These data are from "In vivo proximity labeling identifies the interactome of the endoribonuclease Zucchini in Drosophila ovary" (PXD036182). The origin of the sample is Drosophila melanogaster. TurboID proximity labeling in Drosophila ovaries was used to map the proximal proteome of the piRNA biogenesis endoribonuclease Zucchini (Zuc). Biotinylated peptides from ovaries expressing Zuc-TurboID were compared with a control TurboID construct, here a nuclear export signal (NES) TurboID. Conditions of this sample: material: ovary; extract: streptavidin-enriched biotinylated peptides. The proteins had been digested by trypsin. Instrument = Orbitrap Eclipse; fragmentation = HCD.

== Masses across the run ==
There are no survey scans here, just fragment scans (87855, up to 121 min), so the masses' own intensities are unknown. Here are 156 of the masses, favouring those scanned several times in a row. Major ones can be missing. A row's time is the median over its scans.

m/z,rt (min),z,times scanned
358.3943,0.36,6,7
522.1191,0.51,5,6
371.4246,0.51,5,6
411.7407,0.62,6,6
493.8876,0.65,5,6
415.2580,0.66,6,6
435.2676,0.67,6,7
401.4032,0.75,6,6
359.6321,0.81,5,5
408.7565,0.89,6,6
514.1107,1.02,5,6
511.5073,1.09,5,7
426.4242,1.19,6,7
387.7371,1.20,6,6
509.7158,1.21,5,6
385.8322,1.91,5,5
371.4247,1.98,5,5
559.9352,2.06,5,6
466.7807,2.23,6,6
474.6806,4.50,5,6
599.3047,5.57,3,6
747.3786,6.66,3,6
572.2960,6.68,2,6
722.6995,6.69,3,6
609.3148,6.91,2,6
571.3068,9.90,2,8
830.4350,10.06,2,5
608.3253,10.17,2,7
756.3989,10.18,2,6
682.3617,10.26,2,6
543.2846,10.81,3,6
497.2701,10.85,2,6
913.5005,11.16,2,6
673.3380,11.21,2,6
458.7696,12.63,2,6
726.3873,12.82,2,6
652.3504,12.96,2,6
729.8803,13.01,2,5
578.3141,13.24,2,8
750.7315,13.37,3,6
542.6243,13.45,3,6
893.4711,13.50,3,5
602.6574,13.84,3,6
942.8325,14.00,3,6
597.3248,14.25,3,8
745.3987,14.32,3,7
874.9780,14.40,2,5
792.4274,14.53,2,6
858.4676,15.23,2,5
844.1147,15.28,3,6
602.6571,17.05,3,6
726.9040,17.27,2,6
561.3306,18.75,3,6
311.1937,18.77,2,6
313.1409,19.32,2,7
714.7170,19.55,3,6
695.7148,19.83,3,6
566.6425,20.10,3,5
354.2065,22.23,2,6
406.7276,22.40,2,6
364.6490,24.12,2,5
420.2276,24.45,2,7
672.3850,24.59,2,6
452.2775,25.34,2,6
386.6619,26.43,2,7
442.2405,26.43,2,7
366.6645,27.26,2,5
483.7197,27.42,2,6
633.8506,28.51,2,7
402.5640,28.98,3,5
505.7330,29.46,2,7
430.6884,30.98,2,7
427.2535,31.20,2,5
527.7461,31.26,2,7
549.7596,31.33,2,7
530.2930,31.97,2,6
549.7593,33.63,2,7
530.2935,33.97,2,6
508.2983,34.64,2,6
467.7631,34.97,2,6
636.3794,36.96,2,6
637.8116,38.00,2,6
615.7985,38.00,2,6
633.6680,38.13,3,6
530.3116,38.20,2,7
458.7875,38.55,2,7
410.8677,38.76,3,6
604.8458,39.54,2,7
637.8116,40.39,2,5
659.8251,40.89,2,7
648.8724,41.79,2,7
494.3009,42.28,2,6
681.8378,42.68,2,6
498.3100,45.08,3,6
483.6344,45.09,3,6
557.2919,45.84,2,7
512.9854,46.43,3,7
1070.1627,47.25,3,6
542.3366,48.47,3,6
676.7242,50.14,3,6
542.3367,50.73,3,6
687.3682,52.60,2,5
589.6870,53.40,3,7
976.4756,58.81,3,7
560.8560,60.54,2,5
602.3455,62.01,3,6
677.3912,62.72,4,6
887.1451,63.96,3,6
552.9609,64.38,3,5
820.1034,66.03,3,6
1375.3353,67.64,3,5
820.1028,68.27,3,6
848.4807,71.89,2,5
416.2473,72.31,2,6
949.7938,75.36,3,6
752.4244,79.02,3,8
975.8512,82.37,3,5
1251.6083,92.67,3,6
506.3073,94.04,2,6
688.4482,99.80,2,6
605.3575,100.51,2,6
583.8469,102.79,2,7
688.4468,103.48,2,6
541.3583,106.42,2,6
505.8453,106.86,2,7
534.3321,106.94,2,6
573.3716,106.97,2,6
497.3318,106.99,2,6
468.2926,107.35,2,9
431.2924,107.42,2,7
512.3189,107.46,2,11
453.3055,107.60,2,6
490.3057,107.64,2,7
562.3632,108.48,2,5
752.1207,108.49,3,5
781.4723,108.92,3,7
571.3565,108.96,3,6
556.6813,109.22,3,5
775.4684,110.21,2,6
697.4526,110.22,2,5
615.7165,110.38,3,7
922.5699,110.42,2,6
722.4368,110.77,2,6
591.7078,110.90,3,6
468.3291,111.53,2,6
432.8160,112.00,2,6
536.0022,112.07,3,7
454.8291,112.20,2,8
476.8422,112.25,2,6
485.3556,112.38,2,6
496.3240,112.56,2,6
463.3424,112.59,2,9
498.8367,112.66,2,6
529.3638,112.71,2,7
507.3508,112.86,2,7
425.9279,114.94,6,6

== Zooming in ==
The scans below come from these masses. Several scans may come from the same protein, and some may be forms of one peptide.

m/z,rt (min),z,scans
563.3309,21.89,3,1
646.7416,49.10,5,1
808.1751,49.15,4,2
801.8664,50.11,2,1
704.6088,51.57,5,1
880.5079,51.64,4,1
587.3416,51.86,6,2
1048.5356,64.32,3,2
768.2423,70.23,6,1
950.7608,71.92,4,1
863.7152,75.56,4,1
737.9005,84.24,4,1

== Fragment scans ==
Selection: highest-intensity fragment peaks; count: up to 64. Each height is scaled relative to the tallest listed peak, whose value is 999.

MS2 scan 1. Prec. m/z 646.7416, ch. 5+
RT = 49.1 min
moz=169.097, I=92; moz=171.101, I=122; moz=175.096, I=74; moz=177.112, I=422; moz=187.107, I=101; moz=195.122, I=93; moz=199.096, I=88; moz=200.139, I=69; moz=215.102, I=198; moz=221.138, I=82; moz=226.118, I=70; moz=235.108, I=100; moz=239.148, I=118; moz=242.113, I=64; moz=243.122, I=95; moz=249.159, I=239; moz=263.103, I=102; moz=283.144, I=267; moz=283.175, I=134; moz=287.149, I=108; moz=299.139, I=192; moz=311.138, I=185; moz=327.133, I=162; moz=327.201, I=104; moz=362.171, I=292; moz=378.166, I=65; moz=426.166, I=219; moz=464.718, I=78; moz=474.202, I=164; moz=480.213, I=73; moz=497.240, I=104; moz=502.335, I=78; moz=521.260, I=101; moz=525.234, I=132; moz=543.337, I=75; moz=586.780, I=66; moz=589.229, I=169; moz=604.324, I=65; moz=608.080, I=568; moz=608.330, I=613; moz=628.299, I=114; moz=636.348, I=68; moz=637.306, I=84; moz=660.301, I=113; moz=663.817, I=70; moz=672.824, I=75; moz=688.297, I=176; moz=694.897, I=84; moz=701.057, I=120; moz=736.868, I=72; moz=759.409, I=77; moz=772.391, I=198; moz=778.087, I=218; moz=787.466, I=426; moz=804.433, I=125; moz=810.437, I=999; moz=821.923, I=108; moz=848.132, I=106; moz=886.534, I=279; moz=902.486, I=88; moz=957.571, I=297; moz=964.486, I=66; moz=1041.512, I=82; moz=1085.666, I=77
Top candidate: VDFYYLPGSSPC[+57.0215]RSVIMTAKAVGVELNKK (fairly high, 90%)
From: Glutathione S-transferase D1 (GstD1, P20432)
Ions assigned:
ion	m/z
y23+++	810.437
y7	787.466
y9	957.571
b3	362.171
y8	886.534
internal DFY	426.166
y22+++	778.087
b2	215.102
b5	688.297
internal DFYY	589.229
internal FYY	474.202
b4	525.234
y19+++	701.057
a5	660.301
y24+++	848.132
internal AVGV	327.201
a4	497.240
a2	187.107
y25+++	902.486
y13++	694.897
y4	502.335
y10	1085.666
y10++	543.337
internal PGS	242.113

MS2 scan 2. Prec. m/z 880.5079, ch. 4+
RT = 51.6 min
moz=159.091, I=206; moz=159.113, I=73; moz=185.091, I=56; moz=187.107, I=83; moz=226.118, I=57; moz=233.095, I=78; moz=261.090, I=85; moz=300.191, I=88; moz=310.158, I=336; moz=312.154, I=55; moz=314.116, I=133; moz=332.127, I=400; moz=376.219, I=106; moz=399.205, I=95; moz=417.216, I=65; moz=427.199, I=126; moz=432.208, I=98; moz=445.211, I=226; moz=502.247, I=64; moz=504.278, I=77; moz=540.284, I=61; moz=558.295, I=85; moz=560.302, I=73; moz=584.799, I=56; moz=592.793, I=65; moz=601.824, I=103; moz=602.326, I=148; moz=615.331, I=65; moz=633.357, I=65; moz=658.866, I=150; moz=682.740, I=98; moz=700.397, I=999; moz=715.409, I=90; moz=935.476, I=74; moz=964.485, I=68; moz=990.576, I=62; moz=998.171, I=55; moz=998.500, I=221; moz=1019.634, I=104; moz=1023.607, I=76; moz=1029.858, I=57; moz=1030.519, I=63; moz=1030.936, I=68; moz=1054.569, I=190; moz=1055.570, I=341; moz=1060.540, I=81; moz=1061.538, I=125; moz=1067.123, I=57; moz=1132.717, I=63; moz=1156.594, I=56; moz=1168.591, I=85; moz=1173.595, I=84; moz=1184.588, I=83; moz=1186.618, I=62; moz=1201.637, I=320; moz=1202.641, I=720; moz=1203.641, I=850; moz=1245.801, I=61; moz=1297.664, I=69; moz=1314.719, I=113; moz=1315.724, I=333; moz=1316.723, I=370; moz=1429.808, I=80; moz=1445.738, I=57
Top candidate: SVIMTAKAVGVELNKKLLNLQAGEHLKPEFLK (low, 60%)
From: Glutathione S-transferase D1 (GstD1, P20432), if the peptide is right
Ions assigned:
ion	m/z
b25-NH3++	1314.719
b3	300.191
b2	187.107
a2	159.113
y5	633.357

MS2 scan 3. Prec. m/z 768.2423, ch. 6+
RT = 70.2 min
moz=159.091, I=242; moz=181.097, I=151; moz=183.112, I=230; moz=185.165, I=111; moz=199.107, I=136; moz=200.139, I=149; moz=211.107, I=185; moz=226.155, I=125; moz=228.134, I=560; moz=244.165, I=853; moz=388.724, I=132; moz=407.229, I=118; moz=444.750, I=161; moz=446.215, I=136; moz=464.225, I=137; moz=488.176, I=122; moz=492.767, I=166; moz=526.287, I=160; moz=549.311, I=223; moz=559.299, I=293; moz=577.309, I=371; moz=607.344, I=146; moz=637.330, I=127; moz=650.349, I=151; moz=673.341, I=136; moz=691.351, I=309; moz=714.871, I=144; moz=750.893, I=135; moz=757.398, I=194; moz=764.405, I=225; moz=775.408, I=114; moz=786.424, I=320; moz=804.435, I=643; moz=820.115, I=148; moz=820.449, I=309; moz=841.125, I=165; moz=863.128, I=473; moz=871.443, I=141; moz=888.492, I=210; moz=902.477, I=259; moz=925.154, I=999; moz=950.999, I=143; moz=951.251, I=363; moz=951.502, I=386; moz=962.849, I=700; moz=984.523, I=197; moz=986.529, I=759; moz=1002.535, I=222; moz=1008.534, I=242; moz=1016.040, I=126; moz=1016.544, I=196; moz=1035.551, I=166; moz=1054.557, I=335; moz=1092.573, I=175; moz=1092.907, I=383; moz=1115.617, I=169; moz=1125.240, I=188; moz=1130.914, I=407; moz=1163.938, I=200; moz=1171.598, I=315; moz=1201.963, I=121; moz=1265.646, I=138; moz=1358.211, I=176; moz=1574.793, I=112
Top candidate: INPQHTIPTLVDNGFALWESRAIQVYLVEKYGKTDSLYPK (high, 99%)
From: Glutathione S-transferase D1 (GstD1, P20432)
Ions assigned:
ion	m/z
y23+++	925.154
y2	244.165
y25+++	986.529
y24+++	962.849
b7	804.435
b2	228.134
y22+++	863.128
y29+++	1130.914
y28+++ isotope	1092.907
internal PQHTI	577.309
y27+++	1054.557
b7-H2O	786.424
y10	1171.598
y21+++ isotope	820.449
b6	691.351
y15++	902.477
y9	1008.534
immonium W	159.091
y13++	764.405
b10-H2O++	549.311
b9	1002.535
y30+++	1163.938
b9-H2O	984.523
y17++ isotope	1016.544
b2-NH3	211.107
y28+++	1092.573
b10	1115.617
b9-H2O++	492.767
y26+++	1035.551
internal PTLVD	526.287
internal PT-H2O	181.097
y11++	650.349
a2	200.139
y21+++	820.115
y5	607.344
y12++	714.871
internal PQHT	464.225
b6-H2O	673.341
internal PT	199.107
b14++	750.893
y17++	1016.040
y2-H2O	226.155
y3	407.229

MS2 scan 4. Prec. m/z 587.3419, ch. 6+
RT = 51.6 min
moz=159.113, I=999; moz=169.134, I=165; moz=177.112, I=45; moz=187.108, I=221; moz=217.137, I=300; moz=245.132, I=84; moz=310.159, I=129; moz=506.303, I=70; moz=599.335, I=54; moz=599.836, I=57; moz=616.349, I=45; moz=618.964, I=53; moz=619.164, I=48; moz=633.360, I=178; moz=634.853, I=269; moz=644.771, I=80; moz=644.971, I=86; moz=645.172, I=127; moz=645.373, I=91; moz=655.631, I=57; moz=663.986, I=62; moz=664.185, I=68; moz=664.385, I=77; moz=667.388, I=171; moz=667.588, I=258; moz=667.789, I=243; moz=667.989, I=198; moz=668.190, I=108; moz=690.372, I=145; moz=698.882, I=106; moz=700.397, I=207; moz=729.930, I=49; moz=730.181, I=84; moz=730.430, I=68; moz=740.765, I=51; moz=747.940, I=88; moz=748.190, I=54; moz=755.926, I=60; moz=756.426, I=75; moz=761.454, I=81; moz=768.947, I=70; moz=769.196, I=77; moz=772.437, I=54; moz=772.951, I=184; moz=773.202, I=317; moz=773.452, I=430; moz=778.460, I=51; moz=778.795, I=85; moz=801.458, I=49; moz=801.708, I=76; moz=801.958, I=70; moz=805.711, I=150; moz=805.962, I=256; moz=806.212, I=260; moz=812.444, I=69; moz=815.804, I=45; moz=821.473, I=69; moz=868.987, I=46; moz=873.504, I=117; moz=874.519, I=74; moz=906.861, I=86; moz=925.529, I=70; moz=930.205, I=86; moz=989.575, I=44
Top candidate: SVIMTAKAVGVELNKKLLNLQAGEHLKPEFLK (high, 99%)
From: Glutathione S-transferase D1 (GstD1, P20432)
Ions assigned:
ion	m/z
a2	159.113
y11++	634.853
b2	187.108
y5	633.360
y12-NH3++	690.372
y23+++	873.504
y12++	698.882
y25+++	930.205
y20+++ isotope	778.795
y6	761.454
y16++	925.529
y8++	506.303
y14++	812.444
y21+++	821.473
y10++ isotope	599.836
y10++	599.335
y19+++	740.765
y20+++	778.460
y15++	868.987
y17++	989.575

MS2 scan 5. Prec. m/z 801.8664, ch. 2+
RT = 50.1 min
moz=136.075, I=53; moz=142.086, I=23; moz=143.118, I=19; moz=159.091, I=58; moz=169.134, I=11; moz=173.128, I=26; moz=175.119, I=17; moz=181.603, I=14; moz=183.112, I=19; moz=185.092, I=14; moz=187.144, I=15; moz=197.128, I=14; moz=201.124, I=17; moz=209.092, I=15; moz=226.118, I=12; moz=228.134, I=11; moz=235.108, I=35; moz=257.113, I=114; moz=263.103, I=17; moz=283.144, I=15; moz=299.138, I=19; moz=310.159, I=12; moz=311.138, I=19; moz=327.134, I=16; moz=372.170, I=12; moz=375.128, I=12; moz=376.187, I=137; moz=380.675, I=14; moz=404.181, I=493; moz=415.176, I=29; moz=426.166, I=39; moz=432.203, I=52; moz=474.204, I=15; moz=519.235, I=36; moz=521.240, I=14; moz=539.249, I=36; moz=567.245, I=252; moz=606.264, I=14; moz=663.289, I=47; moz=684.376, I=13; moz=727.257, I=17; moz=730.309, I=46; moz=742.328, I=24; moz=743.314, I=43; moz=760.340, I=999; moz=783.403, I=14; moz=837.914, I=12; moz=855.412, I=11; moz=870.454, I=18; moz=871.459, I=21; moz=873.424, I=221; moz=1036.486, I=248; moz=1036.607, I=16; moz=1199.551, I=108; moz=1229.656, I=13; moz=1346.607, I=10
Top candidate: [+42.0106]-VDFYYLPGSSPC[+57.0215]R (high, 99%)
From: Glutathione S-transferase D1 (GstD1, P20432)
Ions assigned:
ion	m/z
y7	760.340
b3	404.181
b4	567.245
y9	1036.486
y8	873.424
a3	376.187
b2	257.113
y10	1199.551
immonium Y	136.075
y3	432.203
y6	663.289
b5	730.309
y7-NH3	743.314
internal DFY	426.166
y4	519.235
a4	539.249
internal DF-CO	235.108
y3-NH3	415.176
y7-H2O	742.328
b1	142.086
internal FY	311.138
internal YY-CO	299.138
internal DF	263.103
y1	175.119
internal YY	327.134
internal FY-CO	283.144
internal FYY	474.204
y7++	380.675
internal SP	185.092
y5	606.264
y8-H2O	855.412
y11	1346.607

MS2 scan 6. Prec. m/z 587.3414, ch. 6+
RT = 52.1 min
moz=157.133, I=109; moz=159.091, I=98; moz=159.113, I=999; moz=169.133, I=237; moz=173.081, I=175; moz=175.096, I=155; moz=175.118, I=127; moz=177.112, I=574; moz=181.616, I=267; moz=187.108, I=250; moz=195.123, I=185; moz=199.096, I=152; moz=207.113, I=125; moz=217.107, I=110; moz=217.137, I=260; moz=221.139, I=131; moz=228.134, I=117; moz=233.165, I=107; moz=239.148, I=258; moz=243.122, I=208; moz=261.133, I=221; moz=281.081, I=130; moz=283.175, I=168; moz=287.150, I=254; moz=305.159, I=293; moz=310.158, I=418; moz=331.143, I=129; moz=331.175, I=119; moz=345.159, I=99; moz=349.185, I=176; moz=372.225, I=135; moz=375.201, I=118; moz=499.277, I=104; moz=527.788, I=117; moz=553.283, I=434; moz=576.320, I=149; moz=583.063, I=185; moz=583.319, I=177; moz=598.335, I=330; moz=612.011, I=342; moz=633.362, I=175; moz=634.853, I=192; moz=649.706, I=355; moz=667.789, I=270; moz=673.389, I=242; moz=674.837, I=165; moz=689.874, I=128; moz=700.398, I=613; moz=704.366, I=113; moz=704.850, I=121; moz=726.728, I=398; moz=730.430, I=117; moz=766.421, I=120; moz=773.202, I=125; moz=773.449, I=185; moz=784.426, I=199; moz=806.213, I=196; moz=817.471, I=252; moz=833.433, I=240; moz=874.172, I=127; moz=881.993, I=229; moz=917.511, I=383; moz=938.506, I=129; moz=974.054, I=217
The same precursor as scan 4. Recurring here: that scan's b2, y5 and y11++.
Top candidate: SVIMTAKAVGVELNKKLLNLQAGEHLKPEFLK (low, 60%)
From: Glutathione S-transferase D1 (GstD1, P20432), if the peptide is right
Ions assigned:
ion	m/z
a2	159.113
b2	187.108
b8-H2O	784.426
y11++	634.853
y5	633.362
y6-H2O++	372.225
y12-H2O++	689.874

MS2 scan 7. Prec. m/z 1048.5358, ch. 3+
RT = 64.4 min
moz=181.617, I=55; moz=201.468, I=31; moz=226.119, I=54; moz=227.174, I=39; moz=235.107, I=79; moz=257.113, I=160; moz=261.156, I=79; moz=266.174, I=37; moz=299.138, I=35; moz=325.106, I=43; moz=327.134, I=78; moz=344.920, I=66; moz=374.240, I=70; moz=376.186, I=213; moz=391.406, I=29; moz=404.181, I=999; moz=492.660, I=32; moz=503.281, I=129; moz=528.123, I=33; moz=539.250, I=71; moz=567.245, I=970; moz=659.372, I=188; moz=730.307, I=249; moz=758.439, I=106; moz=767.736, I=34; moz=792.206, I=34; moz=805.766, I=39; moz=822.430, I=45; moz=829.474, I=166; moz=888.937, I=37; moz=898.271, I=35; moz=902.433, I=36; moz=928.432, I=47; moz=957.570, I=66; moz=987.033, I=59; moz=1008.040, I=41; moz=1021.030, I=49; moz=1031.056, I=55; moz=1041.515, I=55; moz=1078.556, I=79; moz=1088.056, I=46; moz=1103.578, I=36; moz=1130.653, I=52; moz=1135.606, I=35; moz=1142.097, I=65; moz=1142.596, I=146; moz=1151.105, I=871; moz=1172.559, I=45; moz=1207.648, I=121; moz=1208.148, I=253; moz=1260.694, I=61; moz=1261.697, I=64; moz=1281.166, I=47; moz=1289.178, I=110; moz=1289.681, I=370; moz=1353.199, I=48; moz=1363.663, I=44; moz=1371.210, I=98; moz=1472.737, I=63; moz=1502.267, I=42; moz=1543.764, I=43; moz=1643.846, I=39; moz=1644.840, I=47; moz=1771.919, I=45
Against scan 5, the neutral mass is about 1540.87 Da heavier. Recurring here: that scan's b2, b3, b4 and b5. Shifted by that mass, divided by the ion's charge: that scan's y7++ to 1151.105 (y22++ here).
Top candidate: [+42.0106]-VDFYYLPGSSPC[+57.0215]RSVIMTAKAVGVELNK (high, 99%)
From: Glutathione S-transferase D1 (GstD1, P20432)
Ions assigned:
ion	m/z
b3	404.181
b4	567.245
y22++	1151.105
y23++ isotope	1208.148
b5	730.307
a3	376.186
y6	659.372
y8	829.474
b2	257.113
y22-NH3++	1142.596
y4	503.281
y23++	1207.648
y24++	1289.178
y7	758.439
y2	261.156
internal YY	327.134
a4	539.250
y3	374.240
y9	957.570
y22-H2O++	1142.097
y12 isotope	1261.697
y12	1260.694
y18++	987.033
internal YY-CO	299.138

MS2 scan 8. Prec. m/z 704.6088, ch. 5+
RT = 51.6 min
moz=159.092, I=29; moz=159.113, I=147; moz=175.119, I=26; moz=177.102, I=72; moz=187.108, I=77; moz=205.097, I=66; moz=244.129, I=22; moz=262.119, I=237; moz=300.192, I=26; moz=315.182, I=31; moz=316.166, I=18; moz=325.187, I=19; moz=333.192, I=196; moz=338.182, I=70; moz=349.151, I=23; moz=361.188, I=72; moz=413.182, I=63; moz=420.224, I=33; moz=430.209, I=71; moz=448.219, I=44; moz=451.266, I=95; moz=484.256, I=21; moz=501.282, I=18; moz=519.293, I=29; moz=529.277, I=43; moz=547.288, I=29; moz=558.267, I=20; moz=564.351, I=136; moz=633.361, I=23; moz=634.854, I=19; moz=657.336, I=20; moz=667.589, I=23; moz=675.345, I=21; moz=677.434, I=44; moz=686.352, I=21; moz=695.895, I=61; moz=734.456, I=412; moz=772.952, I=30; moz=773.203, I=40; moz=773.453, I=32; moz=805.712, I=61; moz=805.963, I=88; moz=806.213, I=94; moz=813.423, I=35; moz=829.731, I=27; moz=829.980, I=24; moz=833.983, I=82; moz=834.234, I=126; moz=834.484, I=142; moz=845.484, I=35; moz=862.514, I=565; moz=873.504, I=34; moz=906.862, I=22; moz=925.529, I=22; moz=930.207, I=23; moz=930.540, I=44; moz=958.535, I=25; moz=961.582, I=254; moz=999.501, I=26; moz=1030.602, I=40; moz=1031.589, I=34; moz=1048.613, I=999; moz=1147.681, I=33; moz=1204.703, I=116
Same neutral mass as scan 4, in a different charge state and at about the same time. Recurring here: scan 4's b2, y5, y11++, y16++, y23+++ and y25+++.
Top candidate: SVIMTAKAVGVELNKKLLNLQAGEHLKPEFLK (fairly high, 90%)
From: Glutathione S-transferase D1 (GstD1, P20432)
Ions assigned:
ion	m/z
a2	159.113
b9++	451.266
b2	187.108
a10	930.540
y23+++	873.504
b3	300.192
b10	958.535
y25+++	930.207
y5	633.361
y16++	925.529
y11++	634.854
Likely interfering peptide: GFGVSVQGIIIYR/2 at m/z 704.90, with y1 175.119, b2 205.097, b3 262.119, y2 338.182, b4 361.188, b5 448.219, b6 547.288, y4 564.351, b7 675.345, y5 677.434, y6 734.456, y7 862.514, y8 961.582, y9 1048.613, y10 1147.681, y11 1204.703

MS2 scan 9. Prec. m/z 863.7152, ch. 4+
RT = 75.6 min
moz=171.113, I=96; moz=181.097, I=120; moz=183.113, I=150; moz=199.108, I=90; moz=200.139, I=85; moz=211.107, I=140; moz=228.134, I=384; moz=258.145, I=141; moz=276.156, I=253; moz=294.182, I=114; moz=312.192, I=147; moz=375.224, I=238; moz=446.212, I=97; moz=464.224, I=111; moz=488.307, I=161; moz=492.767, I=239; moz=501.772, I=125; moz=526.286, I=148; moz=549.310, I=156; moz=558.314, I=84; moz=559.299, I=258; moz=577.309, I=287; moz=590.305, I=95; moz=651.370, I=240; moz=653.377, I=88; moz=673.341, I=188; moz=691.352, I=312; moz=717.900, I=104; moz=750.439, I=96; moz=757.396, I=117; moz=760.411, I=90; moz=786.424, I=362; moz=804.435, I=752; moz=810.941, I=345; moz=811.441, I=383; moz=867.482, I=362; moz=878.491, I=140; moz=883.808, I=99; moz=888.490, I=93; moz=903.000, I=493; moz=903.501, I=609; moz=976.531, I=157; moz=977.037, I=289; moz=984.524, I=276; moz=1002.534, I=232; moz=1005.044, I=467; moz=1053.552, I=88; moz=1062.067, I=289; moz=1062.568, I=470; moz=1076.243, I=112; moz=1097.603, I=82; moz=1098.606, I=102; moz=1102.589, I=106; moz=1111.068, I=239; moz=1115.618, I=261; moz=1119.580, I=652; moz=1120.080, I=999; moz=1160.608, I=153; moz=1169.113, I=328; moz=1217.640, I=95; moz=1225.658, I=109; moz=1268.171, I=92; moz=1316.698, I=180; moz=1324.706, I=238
Against scan 3, the neutral mass is about 1152.58 Da lighter. The peaks in common include scan 3's b2, b6, b7, b9 and b10.
Top candidate: INPQHTIPTLVDNGFALWESRAIQVYLVEK (high, 99%)
From: Glutathione S-transferase D1 (GstD1, P20432)
Ions assigned:
ion	m/z
y19++ isotope	1120.080
b7	804.435
y19++	1119.580
y15++ isotope	903.501
y15++	903.000
y18++ isotope	1062.568
y17++	1005.044
b2	228.134
y13++ isotope	811.441
b7-H2O	786.424
y14++	867.482
y13++	810.941
y20++	1169.113
b6	691.352
y16++ isotope	977.037
y18++	1062.067
internal PQHTI	577.309
b9-H2O	984.524
b10	1115.618
y2	276.156
y5	651.370
b9-H2O++	492.767
y19-NH3++	1111.068
y23++	1324.706
y3	375.224
b9	1002.534
b6-H2O	673.341
y4	488.307
y16++	976.531
b10-H2O++	549.310
y20-NH3++	1160.608
internal PTLVD	526.286
internal TIP	312.192
y2-H2O	258.145
b2-NH3	211.107
y7	878.491
b9++	501.772
internal PT-H2O	181.097
internal TIP-H2O	294.182
internal PQHT	464.224
y21++	1225.658
b29+++	1102.589
y12++	717.900
b10-H2O isotope	1098.606
y6	750.439
internal PT-CO	171.113
b5	590.305
internal PT	199.108
y11++	653.377
y18-NH3++	1053.552
a2	200.139
b10++	558.314
b10-H2O	1097.603

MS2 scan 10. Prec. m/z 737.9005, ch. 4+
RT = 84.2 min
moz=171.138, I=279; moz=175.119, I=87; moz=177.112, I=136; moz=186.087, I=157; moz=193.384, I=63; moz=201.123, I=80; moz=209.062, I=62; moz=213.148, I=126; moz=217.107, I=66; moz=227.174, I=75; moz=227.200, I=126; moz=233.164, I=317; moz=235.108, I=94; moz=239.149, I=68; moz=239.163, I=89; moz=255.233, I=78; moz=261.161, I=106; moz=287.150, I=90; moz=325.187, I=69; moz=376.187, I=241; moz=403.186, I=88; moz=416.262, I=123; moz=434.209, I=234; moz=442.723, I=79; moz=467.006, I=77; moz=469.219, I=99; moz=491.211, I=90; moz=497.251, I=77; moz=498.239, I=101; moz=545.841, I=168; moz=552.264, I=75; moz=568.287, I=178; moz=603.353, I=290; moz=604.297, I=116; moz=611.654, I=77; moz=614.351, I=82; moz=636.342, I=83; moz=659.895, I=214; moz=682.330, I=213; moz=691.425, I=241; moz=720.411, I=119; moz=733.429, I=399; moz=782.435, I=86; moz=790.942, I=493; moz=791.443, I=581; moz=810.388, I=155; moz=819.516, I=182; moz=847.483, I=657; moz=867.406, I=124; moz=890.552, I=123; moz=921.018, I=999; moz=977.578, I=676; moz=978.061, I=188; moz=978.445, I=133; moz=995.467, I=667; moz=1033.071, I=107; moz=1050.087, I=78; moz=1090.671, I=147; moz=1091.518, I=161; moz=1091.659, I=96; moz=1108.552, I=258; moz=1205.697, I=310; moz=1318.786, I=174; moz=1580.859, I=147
Top candidate: VPNWANQGQIFLDFIDISAKFKQIR (fairly high, 85%) / PVNWANQGQIFLDFIDISAKFKQIR (very low, 10%)
From: Nuclear pore complex protein Nup98-Nup96 (Nup98-96, Q9VCH5)
Ions assigned (top candidate):
ion	m/z
y15++	921.018
b9	995.467
y14++	847.483
y13++ isotope	791.443
y13++	790.942
y12++	733.429
internal IF-CO	233.164
y10	1205.697
y10++	603.353
b10	1108.552
internal FLD	376.187
y5	691.425
y11++	659.895
b6	682.330
y6	819.516
b5	568.287
y11	1318.786
y9++	545.841
b10-NH3	1091.518
internal AN	186.087
b7	810.388
y9	1090.671
b9-NH3	978.445
b8	867.406
y7	890.552
y3	416.262
y17-NH3++	1033.071
internal IF	261.161
internal PNWA	469.219
internal DFID	491.211
y1	175.119
y13-NH3++	782.435
y15+++	614.351
internal IS	201.123
b4	497.251

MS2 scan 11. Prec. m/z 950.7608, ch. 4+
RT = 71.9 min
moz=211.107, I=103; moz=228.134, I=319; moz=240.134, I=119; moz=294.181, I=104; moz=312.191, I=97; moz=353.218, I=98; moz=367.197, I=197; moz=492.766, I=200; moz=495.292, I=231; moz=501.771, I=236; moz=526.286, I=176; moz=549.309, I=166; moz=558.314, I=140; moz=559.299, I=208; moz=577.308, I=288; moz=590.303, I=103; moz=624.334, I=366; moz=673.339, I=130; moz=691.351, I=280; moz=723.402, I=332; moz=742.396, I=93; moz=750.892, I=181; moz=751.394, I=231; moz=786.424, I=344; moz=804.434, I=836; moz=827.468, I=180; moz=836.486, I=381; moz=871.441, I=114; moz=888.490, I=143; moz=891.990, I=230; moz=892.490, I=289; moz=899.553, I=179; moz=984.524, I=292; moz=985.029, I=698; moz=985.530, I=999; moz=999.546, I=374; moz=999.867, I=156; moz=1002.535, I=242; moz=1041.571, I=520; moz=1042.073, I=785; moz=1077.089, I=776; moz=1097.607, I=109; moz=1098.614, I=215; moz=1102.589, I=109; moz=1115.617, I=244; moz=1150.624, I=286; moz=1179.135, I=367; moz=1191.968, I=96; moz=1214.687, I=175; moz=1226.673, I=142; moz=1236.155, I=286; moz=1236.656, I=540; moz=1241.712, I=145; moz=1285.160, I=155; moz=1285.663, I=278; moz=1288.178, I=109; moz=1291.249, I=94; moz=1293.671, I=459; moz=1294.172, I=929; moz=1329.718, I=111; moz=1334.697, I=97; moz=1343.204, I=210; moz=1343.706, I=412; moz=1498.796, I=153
Against scan 9, the neutral mass is about 348.18 Da heavier. Recurring here: that scan's b5, b6, b7, b9, b9++, b10, b10++ and b29+++. Shifted by that mass: that scan's y2 to 624.334 (y5 here), y3 to 723.402 (y6 here), y4 to 836.486 (y7 here), y5 to 999.546 (y8 here), y6 to 1098.614 (y9 here).
Top candidate: INPQHTIPTLVDNGFALWESRAIQVYLVEKYGK (high, 99%)
From: Glutathione S-transferase D1 (GstD1, P20432)
Ions assigned:
ion	m/z
y16++ isotope	985.530
y22++ isotope	1294.172
b7	804.434
y17++ isotope	1042.073
y18++	1077.089
y16++	985.029
y21++ isotope	1236.656
y17++	1041.571
y22++	1293.671
y23++ isotope	1343.706
y7	836.486
y8	999.546
y20++	1179.135
y5	624.334
y20+++	786.424
y6	723.402
b2	228.134
b9-H2O	984.524
y15++ isotope	892.490
internal PQHTI	577.308
y21++	1236.155
y19++	1150.624
b6	691.351
y22-NH3++ isotope	1285.663
b10	1115.617
b9	1002.535
b9++	501.771
y4	495.292
b14++ isotope	751.394
y15++	891.990
y9	1098.614
y23++	1343.204
b9-H2O++	492.766
y3	367.197
b14++	750.892
y14++	827.468
internal PTLVD	526.286
b11	1214.687
b10-H2O++	549.309
y22-NH3++	1285.160
y26++	1498.796
y10	1226.673
b10++	558.314
b6-H2O	673.339
b12	1329.718
b10-H2O	1097.607
b29+++	1102.589
internal TIP-H2O	294.181
b5	590.303
b2-NH3	211.107
y23-NH3++	1334.697
internal TIP	312.191

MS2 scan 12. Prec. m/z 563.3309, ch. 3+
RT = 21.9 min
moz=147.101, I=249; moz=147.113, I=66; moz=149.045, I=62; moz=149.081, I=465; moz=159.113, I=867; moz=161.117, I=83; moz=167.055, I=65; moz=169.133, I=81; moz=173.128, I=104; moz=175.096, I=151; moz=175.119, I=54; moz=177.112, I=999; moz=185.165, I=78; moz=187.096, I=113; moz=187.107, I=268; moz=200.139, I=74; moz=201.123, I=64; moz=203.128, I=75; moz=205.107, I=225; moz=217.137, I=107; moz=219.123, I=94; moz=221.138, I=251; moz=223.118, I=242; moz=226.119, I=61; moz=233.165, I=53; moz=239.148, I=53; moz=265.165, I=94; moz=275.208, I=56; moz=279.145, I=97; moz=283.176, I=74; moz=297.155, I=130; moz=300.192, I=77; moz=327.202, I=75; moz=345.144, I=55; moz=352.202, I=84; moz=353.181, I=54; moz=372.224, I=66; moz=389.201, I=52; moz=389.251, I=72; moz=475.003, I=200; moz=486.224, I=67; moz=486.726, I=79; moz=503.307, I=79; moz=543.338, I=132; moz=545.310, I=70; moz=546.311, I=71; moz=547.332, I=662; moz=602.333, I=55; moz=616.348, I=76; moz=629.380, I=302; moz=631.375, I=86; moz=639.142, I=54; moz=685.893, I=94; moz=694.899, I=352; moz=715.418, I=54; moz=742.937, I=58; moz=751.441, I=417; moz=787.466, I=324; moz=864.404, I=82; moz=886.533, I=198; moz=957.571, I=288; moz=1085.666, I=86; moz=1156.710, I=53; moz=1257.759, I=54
Compared with scan 1, this peptide measures about 1541.70 Da lighter. The peaks in common include scan 1's y7, y8, y9, y10, y10++ and y13++.
Top candidate: SVIMTAKAVGVELNKK (high, 99%)
From: Glutathione S-transferase D1 (GstD1, P20432)
Ions assigned:
ion	m/z
a2	159.113
y14++	751.441
y13++	694.899
y7	787.466
y12++	629.380
y9	957.571
b2	187.107
y8	886.533
y10++	543.338
y13-H2O++	685.893
y10	1085.666
y5	631.375
b3	300.192
internal AVGV	327.202
y3	389.251
y1	147.113
y3-NH3	372.224
y2	275.208
y12	1257.759
y11	1156.710

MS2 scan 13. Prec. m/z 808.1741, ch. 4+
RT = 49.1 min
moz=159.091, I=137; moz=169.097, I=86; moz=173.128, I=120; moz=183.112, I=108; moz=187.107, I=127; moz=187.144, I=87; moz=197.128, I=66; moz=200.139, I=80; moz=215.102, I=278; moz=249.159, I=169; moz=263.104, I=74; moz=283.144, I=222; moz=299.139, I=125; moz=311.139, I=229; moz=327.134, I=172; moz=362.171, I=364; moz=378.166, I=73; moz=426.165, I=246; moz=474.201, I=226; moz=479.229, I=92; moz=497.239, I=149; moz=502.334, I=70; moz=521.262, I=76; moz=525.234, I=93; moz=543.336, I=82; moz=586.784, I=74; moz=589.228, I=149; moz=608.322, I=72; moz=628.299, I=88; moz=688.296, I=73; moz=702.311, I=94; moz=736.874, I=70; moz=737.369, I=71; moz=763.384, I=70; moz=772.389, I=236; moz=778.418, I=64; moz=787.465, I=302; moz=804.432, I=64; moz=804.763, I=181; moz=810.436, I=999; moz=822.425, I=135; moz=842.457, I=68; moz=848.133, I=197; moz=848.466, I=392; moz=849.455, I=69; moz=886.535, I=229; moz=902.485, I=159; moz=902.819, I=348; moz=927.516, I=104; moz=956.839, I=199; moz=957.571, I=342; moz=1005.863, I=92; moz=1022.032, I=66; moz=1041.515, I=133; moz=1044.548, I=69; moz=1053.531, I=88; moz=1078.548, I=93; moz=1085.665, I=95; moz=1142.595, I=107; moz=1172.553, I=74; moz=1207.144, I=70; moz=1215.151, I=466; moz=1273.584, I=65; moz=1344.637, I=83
The same neutral mass as scan 1, in a different charge state and at about the same time. The peaks in common include that scan's y7, y8, y9, y10, y10++, y23+++, y24+++ and y25+++.
Top candidate: VDFYYLPGSSPC[+57.0215]RSVIMTAKAVGVELNKK (fairly high, 90%)
From: Glutathione S-transferase D1 (GstD1, P20432)
Ions assigned:
ion	m/z
y23+++	810.436
y23++	1215.151
y24+++ isotope	848.466
b3	362.171
y25+++ isotope	902.819
y9	957.571
y7	787.465
b2	215.102
internal DFY	426.165
internal FY	311.139
y8	886.535
internal FYY	474.201
internal FY-CO	283.144
y26+++	956.839
y24+++	848.133
internal YY	327.134
y25+++	902.485
a4	497.239
internal DFYY	589.228
a2	187.107
internal YY-CO	299.139
y10	1085.665
b4	525.234
y27+++	1005.863
y10++	543.336
internal AK	200.139
internal DF	263.104
b5	688.296
y4	502.334

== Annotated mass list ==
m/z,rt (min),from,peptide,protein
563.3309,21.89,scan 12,SVIMTAKAVGVELNKK,GstD1
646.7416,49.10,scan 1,VDFYYLPGSSPC[+57.0215]RSVIMTAKAVGVELNKK,GstD1
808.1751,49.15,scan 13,VDFYYLPGSSPC[+57.0215]RSVIMTAKAVGVELNKK,GstD1
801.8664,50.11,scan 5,[+42.0106]-VDFYYLPGSSPC[+57.0215]R,GstD1
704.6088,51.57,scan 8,SVIMTAKAVGVELNKKLLNLQAGEHLKPEFLK,GstD1
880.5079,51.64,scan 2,SVIMTAKAVGVELNKKLLNLQAGEHLKPEFLK (uncertain),"GstD1, if the peptide is right"
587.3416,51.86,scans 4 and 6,SVIMTAKAVGVELNKKLLNLQAGEHLKPEFLK,GstD1
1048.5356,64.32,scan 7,[+42.0106]-VDFYYLPGSSPC[+57.0215]RSVIMTAKAVGVELNK,GstD1
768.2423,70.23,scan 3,INPQHTIPTLVDNGFALWESRAIQVYLVEKYGKTDSLYPK,GstD1
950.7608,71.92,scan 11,INPQHTIPTLVDNGFALWESRAIQVYLVEKYGK,GstD1
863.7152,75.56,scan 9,INPQHTIPTLVDNGFALWESRAIQVYLVEK,GstD1
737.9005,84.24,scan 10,VPNWANQGQIFLDFIDISAKFKQIR,Nup98-96

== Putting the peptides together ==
- Scans 1, 3, 4, 5, 7, 8, 9, 11, 12 and 13: 8 peptides of Glutathione S-transferase D1 (GstD1, P20432). These scans cover residues 2-86 of its 209 residues. Scans 2 and 6 may belong here too.